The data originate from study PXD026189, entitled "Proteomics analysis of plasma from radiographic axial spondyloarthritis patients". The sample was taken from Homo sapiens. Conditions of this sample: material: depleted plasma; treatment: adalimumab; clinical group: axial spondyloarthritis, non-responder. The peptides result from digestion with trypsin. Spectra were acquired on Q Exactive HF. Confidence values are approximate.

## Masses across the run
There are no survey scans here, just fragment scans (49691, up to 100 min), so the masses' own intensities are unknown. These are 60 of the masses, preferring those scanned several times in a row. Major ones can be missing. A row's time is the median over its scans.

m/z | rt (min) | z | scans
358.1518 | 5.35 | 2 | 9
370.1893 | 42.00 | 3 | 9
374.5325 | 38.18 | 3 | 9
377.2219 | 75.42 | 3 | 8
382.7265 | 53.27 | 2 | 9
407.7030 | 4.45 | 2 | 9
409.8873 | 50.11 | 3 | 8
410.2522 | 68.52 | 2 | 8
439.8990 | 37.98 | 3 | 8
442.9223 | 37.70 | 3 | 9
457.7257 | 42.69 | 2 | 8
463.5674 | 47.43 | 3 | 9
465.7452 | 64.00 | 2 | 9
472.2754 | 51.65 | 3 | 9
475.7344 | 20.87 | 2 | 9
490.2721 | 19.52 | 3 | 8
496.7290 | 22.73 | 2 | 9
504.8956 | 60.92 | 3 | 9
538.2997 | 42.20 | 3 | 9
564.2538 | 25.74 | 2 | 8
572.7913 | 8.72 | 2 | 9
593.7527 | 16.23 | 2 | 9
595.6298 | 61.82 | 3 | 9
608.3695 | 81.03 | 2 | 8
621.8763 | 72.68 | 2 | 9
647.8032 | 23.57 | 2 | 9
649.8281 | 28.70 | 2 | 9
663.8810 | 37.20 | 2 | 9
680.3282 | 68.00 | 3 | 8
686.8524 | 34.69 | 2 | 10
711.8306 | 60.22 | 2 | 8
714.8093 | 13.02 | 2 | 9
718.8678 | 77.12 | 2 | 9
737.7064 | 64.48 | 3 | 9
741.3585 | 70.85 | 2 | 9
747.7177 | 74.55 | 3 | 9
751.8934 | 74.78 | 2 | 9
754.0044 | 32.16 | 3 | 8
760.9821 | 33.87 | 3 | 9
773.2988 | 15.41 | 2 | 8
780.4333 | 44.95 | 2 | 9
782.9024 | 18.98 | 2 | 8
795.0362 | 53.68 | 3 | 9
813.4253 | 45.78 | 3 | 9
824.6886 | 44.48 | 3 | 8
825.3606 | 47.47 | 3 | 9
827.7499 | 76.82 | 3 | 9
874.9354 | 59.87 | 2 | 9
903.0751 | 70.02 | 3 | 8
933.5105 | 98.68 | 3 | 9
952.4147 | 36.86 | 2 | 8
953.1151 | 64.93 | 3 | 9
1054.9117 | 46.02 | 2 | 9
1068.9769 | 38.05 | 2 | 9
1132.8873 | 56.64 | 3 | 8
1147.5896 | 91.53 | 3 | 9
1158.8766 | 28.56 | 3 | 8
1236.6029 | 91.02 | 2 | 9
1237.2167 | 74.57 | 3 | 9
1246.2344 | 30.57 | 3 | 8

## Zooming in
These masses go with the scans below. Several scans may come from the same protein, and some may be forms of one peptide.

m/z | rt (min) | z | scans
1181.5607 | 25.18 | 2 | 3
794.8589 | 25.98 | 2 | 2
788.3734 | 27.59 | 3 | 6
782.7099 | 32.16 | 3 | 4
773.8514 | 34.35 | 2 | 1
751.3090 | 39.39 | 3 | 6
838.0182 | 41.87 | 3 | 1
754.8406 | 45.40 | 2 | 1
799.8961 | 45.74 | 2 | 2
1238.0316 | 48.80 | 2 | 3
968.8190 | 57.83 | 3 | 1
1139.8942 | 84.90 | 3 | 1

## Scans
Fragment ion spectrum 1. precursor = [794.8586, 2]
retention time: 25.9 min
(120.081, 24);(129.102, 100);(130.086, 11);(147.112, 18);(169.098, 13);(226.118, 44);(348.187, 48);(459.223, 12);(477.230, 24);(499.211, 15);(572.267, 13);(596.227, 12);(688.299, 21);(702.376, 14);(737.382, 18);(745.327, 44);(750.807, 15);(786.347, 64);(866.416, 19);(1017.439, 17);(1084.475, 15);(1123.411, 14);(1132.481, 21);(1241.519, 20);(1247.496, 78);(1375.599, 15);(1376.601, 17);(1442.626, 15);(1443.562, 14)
Identified fragments:
120.081 F immonium
129.102 y1-H2O
130.086 y1-NH3
147.112 y1
348.187 y3
459.223 y4-H2O
477.230 y4
572.267 b5
688.299 y11++
737.382 y6
745.327 y12++
786.347 parent-NH3++
866.416 y7
1017.439 y8
1132.481 y9
1241.519 b10
1247.496 y10
1375.599 y11
1376.601 y11 M+1
1442.626 b12
Best match: VNKDDEEFIESNK, carrying a sodium ion in place of a proton (+21.982 Da) at an undetermined site (0.90)

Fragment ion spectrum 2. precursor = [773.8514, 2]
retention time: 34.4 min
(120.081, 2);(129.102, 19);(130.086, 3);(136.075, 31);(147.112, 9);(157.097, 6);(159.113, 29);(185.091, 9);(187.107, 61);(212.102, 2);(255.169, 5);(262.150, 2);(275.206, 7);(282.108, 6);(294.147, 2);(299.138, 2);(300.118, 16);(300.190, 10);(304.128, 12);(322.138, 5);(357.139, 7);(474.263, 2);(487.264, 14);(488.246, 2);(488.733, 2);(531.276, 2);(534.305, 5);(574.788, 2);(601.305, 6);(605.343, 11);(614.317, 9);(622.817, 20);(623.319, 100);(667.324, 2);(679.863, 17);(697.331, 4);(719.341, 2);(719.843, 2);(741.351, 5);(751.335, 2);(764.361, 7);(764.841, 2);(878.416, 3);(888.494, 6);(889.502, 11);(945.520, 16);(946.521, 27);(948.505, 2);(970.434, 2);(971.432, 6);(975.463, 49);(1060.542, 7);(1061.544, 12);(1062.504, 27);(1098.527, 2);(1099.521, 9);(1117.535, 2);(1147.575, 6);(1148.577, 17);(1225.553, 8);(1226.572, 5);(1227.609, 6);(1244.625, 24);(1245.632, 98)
Identified fragments:
136.075 Y immonium
262.150 y2
294.147 a3
304.128 b3-H2O
322.138 b3
487.264 y4
601.305 y5
764.361 y6
764.841 parent-H2O++
878.416 y7
975.463 y8
1062.504 y9
1225.553 y10
Best match: GTYYSPNYNPQSR (0.99)

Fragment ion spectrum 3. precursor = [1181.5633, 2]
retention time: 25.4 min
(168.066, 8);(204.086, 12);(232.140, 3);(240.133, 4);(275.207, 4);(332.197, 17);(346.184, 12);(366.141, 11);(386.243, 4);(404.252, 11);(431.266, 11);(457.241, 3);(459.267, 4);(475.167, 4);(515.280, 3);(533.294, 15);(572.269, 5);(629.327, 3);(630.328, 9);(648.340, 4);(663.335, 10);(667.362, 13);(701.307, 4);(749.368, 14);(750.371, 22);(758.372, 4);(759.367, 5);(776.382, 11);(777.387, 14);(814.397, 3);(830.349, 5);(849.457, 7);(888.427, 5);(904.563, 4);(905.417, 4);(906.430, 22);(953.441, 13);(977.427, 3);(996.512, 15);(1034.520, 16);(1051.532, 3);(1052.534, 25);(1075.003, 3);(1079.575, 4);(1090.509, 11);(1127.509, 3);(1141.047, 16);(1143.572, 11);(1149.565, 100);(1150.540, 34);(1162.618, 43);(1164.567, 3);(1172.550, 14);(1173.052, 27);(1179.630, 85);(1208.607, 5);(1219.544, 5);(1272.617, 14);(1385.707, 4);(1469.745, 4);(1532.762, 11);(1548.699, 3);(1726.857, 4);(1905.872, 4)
Compared with scan 1, the neutral mass is about 773.41 Da heavier. Recurring here: scan 1's b5. Shifted by that mass, divided by the ion's charge: that scan's y9 to 1905.872 (y16 here), y11++ to 1075.003 (y18++ here).
Identified fragments:
232.140 y2
346.184 y3
457.241 b4
459.267 y4
572.269 b5
667.362 y6
701.307 b6
758.372 y13-NH3++
814.397 y7
830.349 b7
953.441 y16++
977.427 b8
1075.003 y18++
1079.575 y10-CH4SO
1090.509 b9
1143.572 y10
1149.565 parent-CH4SO++
1172.550 parent-H2O++
1173.052 parent-NH3++
1208.607 y11-CH4SO
1219.544 b10
1272.617 y11
1385.707 y12
1532.762 y13
1548.699 b13
1726.857 y15-CH4SO
1905.872 y16
Best match: VNKDDEEFIESNKM[Oxidation]HAINGR (0.99)

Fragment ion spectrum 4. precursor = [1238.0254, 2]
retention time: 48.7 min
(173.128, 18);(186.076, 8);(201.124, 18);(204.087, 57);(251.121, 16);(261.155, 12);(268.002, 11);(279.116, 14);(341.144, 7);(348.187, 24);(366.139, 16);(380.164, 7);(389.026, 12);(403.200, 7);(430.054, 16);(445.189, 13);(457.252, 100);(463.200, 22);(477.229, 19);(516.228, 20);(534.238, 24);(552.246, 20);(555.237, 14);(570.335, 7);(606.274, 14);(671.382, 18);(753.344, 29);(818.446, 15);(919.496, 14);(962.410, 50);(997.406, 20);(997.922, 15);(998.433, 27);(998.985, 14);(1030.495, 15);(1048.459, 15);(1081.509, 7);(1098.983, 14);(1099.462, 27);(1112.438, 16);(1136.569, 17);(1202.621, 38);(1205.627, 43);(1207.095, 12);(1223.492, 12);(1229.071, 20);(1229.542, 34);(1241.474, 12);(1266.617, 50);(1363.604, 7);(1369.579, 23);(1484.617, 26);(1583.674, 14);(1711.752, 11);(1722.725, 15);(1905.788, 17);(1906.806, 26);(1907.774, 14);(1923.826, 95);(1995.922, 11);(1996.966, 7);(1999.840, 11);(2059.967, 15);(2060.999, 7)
Identified fragments:
251.121 a2
261.155 y2
279.116 b2
341.144 internal-PDQ
348.187 y3
380.164 b3
463.200 b4-H2O
477.229 y4
534.238 b5-H2O
552.246 b5
606.274 y5
753.344 y6
962.410 y16++
997.406 y8
997.922 y17++
1048.459 y18++
1098.983 y19++
1099.462 b19-NH3++
1112.438 y9
1223.492 y10-H2O
1241.474 y10
1363.604 b12
1369.579 y11
1484.617 y12
1583.674 y13
1711.752 y14
1722.725 b15
1905.788 y16-H2O
1906.806 y16-NH3
1923.826 y16
Best match: MFTTAPDQVDKEDEDFQ[Deamidated]ESNK (0.99)

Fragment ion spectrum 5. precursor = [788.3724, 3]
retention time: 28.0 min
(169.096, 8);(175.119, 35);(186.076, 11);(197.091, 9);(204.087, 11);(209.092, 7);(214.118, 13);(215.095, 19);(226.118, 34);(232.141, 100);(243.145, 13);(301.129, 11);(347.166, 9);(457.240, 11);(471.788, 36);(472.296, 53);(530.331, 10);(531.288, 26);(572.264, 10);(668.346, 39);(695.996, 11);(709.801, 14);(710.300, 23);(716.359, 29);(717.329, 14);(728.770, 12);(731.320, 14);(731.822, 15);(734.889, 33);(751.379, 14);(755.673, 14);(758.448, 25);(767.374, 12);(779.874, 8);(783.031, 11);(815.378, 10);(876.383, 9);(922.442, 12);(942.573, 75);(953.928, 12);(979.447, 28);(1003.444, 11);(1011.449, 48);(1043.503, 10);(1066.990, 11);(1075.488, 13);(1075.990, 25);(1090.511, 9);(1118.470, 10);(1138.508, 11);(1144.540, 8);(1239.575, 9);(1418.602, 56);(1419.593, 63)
Compared with scan 3, this peptide measures about 0.98 Da heavier. The peaks in common include that scan's b4, b5, b9 and y2. Shifted by that mass, divided by the ion's charge: scan 3's y3 to 347.166, y6 to 668.346, y7 to 815.378, y10 to 1144.540, y16++ to 953.928.
Identified fragments:
175.119 y1
197.091 b2-NH3
214.118 b2
232.141 y2
347.166 y3
457.240 b4
531.288 y5
572.264 b5
668.346 y6
717.329 y18+++
751.379 y7-CH4SO
767.374 y13++
815.378 y7
953.928 y16++
979.447 y17-CH4SO++
1011.449 y17++
1066.990 y18-NH3++
1075.488 y18++
1075.990 y18++ M+1
1090.511 b9
1144.540 y10
Best match: VNKDDEEFIESNKM[Oxidation]HAIN[Deamidated]GR (0.99)

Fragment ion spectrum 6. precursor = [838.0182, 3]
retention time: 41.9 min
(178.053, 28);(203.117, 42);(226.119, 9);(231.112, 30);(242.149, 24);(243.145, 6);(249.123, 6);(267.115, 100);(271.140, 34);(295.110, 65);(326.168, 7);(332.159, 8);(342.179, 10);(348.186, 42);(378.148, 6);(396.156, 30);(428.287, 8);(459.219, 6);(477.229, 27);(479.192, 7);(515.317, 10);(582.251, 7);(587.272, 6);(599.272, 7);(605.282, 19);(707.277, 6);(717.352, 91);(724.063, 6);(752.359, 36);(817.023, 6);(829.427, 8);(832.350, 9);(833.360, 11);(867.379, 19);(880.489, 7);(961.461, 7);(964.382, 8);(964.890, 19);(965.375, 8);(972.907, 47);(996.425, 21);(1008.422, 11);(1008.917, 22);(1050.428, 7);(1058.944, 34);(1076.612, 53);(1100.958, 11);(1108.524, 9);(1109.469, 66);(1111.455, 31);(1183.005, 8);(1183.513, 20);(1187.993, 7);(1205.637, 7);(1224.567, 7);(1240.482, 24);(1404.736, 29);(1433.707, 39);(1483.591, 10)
Identified fragments:
231.112 b2-CH4SO
243.145 y2-H2O
249.123 internal-FT
267.115 a2
295.110 b2
332.159 b3-CH4SO
348.186 y3
378.148 b3-H2O
396.156 b3
459.219 y4-H2O
477.229 y4
479.192 b4-H2O
587.272 y5-H2O
605.282 y5
752.359 y6
832.350 parent-NH3+++
867.379 y7
964.382 y16-NH3++
972.907 y16++
996.425 y8
1008.422 y17++
1008.917 y17++ M+1
1050.428 y18-NH3++
1058.944 y18++
1100.958 y19-NH3++
1109.469 y19++
1111.455 y9
1183.005 y20++
1183.513 y20++ M+1
1240.482 y10
Best match: M[Oxidation]FTTAPDQVDKEDEDFQESNK and a sodium ion in place of a proton (+21.982 Da), position not fixed by the fragments (0.90)

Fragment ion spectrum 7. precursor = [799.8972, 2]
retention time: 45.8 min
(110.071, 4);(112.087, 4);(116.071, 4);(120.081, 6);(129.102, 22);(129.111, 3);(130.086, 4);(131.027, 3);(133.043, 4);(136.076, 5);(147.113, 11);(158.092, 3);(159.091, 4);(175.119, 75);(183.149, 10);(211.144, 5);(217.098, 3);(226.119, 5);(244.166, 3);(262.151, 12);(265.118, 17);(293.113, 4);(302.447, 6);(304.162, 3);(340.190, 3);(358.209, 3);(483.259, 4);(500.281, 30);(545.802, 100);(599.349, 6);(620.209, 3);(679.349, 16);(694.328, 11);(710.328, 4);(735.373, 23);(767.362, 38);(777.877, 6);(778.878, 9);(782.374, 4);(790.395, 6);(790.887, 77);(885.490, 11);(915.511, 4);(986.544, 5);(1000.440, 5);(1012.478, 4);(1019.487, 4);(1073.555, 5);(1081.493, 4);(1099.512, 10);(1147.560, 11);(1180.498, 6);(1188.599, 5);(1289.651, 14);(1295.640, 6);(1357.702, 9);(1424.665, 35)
Identified fragments:
112.087 R-NH3 immonium
120.081 F immonium
136.076 Y immonium
158.092 y1-NH3
175.119 y1
265.118 a2
293.113 b2
304.162 y2
483.259 y4-NH3
500.281 y4
545.802 y9++
599.349 y5
735.373 y12++
790.887 parent-H2O++
885.490 y7-NH3
986.544 y8-NH3
1000.440 b8
1073.555 y9-NH3
1081.493 b9-H2O
1099.512 b9
1188.599 y10-NH3
1289.651 y11-NH3
1295.640 b11
1424.665 b12
Best match: Q[Deamidated]YTDSTFRVPVER (0.99)

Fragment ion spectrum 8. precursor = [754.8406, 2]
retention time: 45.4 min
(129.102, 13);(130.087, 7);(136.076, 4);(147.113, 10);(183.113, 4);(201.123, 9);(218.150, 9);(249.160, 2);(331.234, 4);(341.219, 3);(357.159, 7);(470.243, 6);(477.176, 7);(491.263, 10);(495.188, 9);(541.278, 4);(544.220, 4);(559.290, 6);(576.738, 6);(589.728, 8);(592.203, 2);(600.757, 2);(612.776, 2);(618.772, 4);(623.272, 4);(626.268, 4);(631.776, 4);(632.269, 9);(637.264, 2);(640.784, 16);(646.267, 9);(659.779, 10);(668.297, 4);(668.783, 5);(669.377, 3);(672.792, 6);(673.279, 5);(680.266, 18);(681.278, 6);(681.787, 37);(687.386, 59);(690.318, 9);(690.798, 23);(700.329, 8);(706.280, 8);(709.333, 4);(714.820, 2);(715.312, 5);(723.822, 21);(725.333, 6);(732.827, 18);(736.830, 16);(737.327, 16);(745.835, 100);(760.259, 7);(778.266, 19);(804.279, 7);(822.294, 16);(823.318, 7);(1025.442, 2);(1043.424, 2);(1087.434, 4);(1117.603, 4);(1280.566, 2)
Identified fragments:
129.102 y1-H2O
130.087 y1-NH3
147.113 y1
201.123 a2
218.150 y2
331.234 y3
357.159 internal-PVC[Carbamidomethyl]
470.243 internal-PVC[Carbamidomethyl]L
491.263 y4
541.278 internal-PVC[Carbamidomethyl]LA
631.776 y12-H2O++
632.269 y12-NH3++
640.784 y12++
687.386 y6
690.318 y13++
745.835 parent-H2O++
804.279 b8-H2O
822.294 b8
1025.442 y9
1280.566 y12
Best match: EVGPTNADPVC[Carbamidomethyl]LAK with a calcium ion in place of two protons (+37.947 Da); the site is not settled (0.90)

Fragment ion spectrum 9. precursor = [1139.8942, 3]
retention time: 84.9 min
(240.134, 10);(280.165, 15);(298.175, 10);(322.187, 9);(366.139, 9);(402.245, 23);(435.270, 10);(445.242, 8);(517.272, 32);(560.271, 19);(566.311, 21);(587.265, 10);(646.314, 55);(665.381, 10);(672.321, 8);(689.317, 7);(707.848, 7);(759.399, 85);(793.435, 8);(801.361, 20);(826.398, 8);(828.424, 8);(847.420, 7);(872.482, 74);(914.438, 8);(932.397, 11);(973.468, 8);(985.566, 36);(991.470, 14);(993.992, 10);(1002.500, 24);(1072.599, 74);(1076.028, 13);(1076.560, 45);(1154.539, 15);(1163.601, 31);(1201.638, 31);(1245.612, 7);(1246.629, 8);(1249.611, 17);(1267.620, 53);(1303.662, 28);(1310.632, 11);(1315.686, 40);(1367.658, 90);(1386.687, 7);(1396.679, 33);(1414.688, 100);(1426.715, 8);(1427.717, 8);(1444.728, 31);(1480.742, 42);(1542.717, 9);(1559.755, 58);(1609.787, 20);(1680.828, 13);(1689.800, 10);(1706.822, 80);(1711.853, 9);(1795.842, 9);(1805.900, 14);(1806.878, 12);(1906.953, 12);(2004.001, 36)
Identified fragments:
240.134 b2-H2O
280.165 internal-PTV-H2O
298.175 internal-PTV
402.245 y3
445.242 internal-FPTV
517.272 y4
560.271 internal-PTVFD
587.265 b5
646.314 y5
689.317 internal-PTVFDE
707.848 b11++
759.399 y6
826.398 b7-H2O
847.420 b14-H2O++
872.482 y7
973.468 b8-H2O
985.566 y8
991.470 b8
993.992 y17-NH3++
1002.500 y17++
1072.599 y9
1076.028 y18++
1154.539 b9
1201.638 y10
1249.611 b10-H2O
1267.620 b10
1315.686 y11
1386.687 b23++
1396.679 b11-H2O
1414.688 b11
1426.715 y12-H2O
1427.717 y12-H2O M+1
1444.728 y12
1542.717 y13-NH3
1559.755 y13
1689.800 y14-NH3
1706.822 y14
1711.853 b14
1805.900 y15
1906.953 y16
2004.001 y17
Best match: Q[Deamidated]KDVDKEFYLFPTVFDENESLLLEDNIR (0.75); alternatively none of these (0.25)

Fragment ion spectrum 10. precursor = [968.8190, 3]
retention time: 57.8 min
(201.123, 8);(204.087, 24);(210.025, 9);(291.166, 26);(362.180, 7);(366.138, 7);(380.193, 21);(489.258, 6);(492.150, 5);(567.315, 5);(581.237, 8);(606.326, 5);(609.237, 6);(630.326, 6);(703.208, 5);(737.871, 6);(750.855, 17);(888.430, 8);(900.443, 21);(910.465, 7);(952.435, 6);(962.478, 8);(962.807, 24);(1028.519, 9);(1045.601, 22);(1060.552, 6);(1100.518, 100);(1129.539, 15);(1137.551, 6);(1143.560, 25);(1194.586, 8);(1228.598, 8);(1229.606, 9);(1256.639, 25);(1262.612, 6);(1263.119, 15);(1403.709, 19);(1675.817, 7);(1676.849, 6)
Identified fragments:
291.166 y3
362.180 b3-H2O
380.193 b3
567.315 y5
630.326 b5
737.871 y13++
750.855 b13++
900.443 y8
962.478 parent-H2O+++
962.807 parent-NH3+++
1028.519 y9
1129.539 b9
1137.551 y20++
1143.560 y10
1228.598 b10
1229.606 b10 M+1
1256.639 y11
1262.612 y22++
1263.119 y22++ M+1
1403.709 y12
1675.817 y15
Best match: ELHHLQEQNVSNAFLDKGEFYIGSK picked at isotope +1 (0.90)

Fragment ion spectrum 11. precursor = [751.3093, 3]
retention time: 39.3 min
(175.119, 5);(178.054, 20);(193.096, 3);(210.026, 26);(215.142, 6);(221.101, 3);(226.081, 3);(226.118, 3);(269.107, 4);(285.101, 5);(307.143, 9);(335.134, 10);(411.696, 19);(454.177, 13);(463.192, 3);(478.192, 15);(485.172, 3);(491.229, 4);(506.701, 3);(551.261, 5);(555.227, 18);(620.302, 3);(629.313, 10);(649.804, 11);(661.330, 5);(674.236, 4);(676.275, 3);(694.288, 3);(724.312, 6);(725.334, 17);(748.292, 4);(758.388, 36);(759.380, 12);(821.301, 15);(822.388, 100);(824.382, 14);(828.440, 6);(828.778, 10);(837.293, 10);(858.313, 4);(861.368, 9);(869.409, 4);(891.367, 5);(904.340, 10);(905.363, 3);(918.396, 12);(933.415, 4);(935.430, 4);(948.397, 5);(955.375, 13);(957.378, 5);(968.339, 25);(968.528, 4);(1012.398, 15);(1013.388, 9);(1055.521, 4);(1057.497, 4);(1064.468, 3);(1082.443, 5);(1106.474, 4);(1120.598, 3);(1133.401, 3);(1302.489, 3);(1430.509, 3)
Identified fragments:
269.107 b2
307.143 y2
335.134 internal-YGN
411.696 y7++
454.177 y3
463.192 internal-YGNQ
491.229 y4-CH4SO
555.227 y4
661.330 y6-CH4SO
676.275 internal-PGLTM[Oxidation]C[Carbamidomethyl]
725.334 y6
758.388 y7-CH4SO
822.388 y7
837.293 b7
891.367 b16-NH3++
933.415 y8-NH3
968.339 b8
1064.468 y9
1302.489 b11
1430.509 b12
Best match: MHSM[Dioxidation]NGFMYGNQPGLTM[Oxidation]C[Carbamidomethyl]K (0.70); alternatively MHSMNGFM[Dioxidation]YGNQPGLTM[Oxidation]C[Carbamidomethyl]K (0.15); alternatively none of these (0.15)
These differ only in where the modification sits.

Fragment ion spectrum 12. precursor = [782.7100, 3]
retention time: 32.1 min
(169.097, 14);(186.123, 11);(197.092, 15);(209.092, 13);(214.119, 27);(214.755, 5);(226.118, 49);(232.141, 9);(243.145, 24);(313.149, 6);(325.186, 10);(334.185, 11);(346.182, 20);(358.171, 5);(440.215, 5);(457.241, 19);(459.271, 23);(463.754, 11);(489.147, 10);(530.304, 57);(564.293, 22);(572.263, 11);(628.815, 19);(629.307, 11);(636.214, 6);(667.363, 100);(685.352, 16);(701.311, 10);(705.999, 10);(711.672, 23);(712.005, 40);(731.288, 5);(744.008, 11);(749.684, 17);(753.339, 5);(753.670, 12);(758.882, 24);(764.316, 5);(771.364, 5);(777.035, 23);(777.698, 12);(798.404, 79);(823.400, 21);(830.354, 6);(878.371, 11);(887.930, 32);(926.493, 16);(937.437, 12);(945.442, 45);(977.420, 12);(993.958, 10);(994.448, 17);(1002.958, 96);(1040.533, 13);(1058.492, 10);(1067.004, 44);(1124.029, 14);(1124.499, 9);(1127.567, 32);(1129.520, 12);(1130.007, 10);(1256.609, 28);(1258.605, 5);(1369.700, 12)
Compared with scan 3, this peptide measures about 16.00 Da lighter. The peaks in common include scan 3's b5, b6, b7, b8, y2, y3, y4 and y6. Shifted by that mass, divided by the ion's charge: that scan's y7 to 798.404, y10 to 1127.567, y11 to 1256.609, y12 to 1369.700, y16++ to 945.442.
Identified fragments:
186.123 a2
197.092 b2-NH3
214.119 b2
232.141 y2
243.145 internal-NK
325.186 b3-NH3
334.185 y6++
346.182 y3
358.171 internal-NKD
440.215 b4-NH3
457.241 b4
459.271 y4
463.754 y8++
489.147 internal-DDEE
530.304 y5
564.293 y10++
572.263 b5
628.815 y11++
667.363 y6
685.352 y12++
701.311 b6
711.672 y18+++
712.005 y18+++ M+1
749.684 y19+++
758.882 y13++
777.035 parent-NH3+++
798.404 y7
823.400 y14++
830.354 b7
887.930 y15++
926.493 y8
945.442 y16++
977.420 b8
993.958 y17-H2O++
994.448 y17-NH3++
1002.958 y17++
1040.533 y9
1058.492 y18-NH3++
1067.004 y18++
1124.029 y19++
1127.567 y10
1256.609 y11
1369.700 y12
Best match: VNKDDEEFIESNKMHAINGR (0.99)

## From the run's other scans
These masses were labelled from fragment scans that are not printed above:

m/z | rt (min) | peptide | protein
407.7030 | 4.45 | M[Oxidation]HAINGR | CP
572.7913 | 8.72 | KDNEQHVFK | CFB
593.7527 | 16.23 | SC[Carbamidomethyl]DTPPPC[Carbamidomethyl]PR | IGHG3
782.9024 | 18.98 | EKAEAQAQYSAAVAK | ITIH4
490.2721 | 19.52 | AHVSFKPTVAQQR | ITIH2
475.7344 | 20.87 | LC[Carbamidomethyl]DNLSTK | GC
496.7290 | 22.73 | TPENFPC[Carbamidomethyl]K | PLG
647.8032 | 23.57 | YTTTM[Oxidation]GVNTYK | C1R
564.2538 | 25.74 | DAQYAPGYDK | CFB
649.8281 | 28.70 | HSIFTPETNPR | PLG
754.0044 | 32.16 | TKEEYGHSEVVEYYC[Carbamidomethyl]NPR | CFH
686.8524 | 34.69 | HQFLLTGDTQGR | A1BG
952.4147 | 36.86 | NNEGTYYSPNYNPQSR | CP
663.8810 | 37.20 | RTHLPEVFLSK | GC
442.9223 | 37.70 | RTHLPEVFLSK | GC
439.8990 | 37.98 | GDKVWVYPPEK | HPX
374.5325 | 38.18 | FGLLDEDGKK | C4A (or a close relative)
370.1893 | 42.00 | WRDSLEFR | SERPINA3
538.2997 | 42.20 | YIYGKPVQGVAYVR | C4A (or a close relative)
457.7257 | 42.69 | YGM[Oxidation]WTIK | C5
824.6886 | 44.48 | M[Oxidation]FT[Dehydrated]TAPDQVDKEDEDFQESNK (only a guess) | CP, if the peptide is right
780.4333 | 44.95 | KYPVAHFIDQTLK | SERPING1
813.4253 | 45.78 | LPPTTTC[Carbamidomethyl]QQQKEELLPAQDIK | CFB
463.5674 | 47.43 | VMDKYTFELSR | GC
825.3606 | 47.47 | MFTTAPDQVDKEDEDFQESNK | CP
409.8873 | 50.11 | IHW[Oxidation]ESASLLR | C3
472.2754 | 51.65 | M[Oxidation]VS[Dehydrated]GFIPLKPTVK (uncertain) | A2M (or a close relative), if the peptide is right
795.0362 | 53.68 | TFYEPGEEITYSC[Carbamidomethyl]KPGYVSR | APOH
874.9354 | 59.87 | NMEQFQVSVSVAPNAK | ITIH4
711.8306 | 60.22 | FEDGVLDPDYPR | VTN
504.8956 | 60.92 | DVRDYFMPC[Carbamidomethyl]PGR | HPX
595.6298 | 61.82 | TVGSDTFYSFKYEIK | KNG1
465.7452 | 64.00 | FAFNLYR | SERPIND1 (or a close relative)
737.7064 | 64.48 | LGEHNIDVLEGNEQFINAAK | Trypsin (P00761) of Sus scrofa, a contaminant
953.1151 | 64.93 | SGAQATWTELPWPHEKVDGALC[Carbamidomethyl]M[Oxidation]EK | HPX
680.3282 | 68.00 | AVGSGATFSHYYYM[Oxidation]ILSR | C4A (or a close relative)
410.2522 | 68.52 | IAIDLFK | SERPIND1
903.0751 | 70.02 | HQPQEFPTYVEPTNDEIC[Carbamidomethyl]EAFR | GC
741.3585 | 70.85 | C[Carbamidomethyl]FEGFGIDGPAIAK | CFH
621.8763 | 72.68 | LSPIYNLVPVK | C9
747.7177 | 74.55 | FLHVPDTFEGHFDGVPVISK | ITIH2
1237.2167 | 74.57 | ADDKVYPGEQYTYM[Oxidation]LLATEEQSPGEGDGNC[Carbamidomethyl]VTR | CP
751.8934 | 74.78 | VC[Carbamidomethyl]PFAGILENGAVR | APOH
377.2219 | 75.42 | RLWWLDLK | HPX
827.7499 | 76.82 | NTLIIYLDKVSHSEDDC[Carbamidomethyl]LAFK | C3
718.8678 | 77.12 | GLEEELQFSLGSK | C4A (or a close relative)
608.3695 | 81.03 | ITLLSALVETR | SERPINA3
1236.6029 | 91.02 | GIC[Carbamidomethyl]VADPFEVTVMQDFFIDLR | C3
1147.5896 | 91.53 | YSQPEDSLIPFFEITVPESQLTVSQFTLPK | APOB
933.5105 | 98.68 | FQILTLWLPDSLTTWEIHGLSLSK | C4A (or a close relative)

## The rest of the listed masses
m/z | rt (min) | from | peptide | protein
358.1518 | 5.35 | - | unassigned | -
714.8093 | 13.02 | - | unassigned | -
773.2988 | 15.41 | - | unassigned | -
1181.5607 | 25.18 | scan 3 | VNKDDEEFIESNKM[Oxidation]HAINGR | CP
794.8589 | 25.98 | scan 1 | VNKDDEEFIESNK plus a sodium ion in place of a proton (+21.982 Da), site not determined | CP
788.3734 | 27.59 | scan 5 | VNKDDEEFIESNKM[Oxidation]HAIN[Deamidated]GR | CP
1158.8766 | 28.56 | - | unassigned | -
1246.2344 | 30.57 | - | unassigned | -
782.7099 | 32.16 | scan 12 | VNKDDEEFIESNKMHAINGR | CP
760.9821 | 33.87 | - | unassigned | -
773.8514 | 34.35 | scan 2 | GTYYSPNYNPQSR | CP
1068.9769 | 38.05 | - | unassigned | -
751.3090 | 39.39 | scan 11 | MHSM[Dioxidation]NGFMYGNQPGLTM[Oxidation]C[Carbamidomethyl]K (site uncertain) | CP
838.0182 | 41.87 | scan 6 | M[Oxidation]FTTAPDQVDKEDEDFQESNK and a sodium ion in place of a proton (+21.982 Da), position not fixed by the fragments | CP
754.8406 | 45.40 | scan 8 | EVGPTNADPVC[Carbamidomethyl]LAK + a calcium ion in place of two protons (+37.947 Da) (site open) | CP
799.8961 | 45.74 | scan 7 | Q[Deamidated]YTDSTFRVPVER | CP
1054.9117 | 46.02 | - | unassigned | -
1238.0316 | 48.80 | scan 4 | MFTTAPDQVDKEDEDFQ[Deamidated]ESNK | CP
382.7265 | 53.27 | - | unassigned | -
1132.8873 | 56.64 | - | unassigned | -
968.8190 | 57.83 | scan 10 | ELHHLQEQNVSNAFLDKGEFYIGSK picked at isotope +1 | CP
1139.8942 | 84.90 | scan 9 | Q[Deamidated]KDVDKEFYLFPTVFDENESLLLEDNIR (uncertain) | CP, if the peptide is right

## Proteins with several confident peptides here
- Scans 1, 2, 3, 4, 5, 6, 7, 8, 10, 11 and 12: 8 peptides of Ceruloplasmin (CP, P00450). These scans cover residues 488-500, 524-537, 599-638, 754-778, 786-798 and 945-964 of its 1065 residues. Scan 9 may belong here too.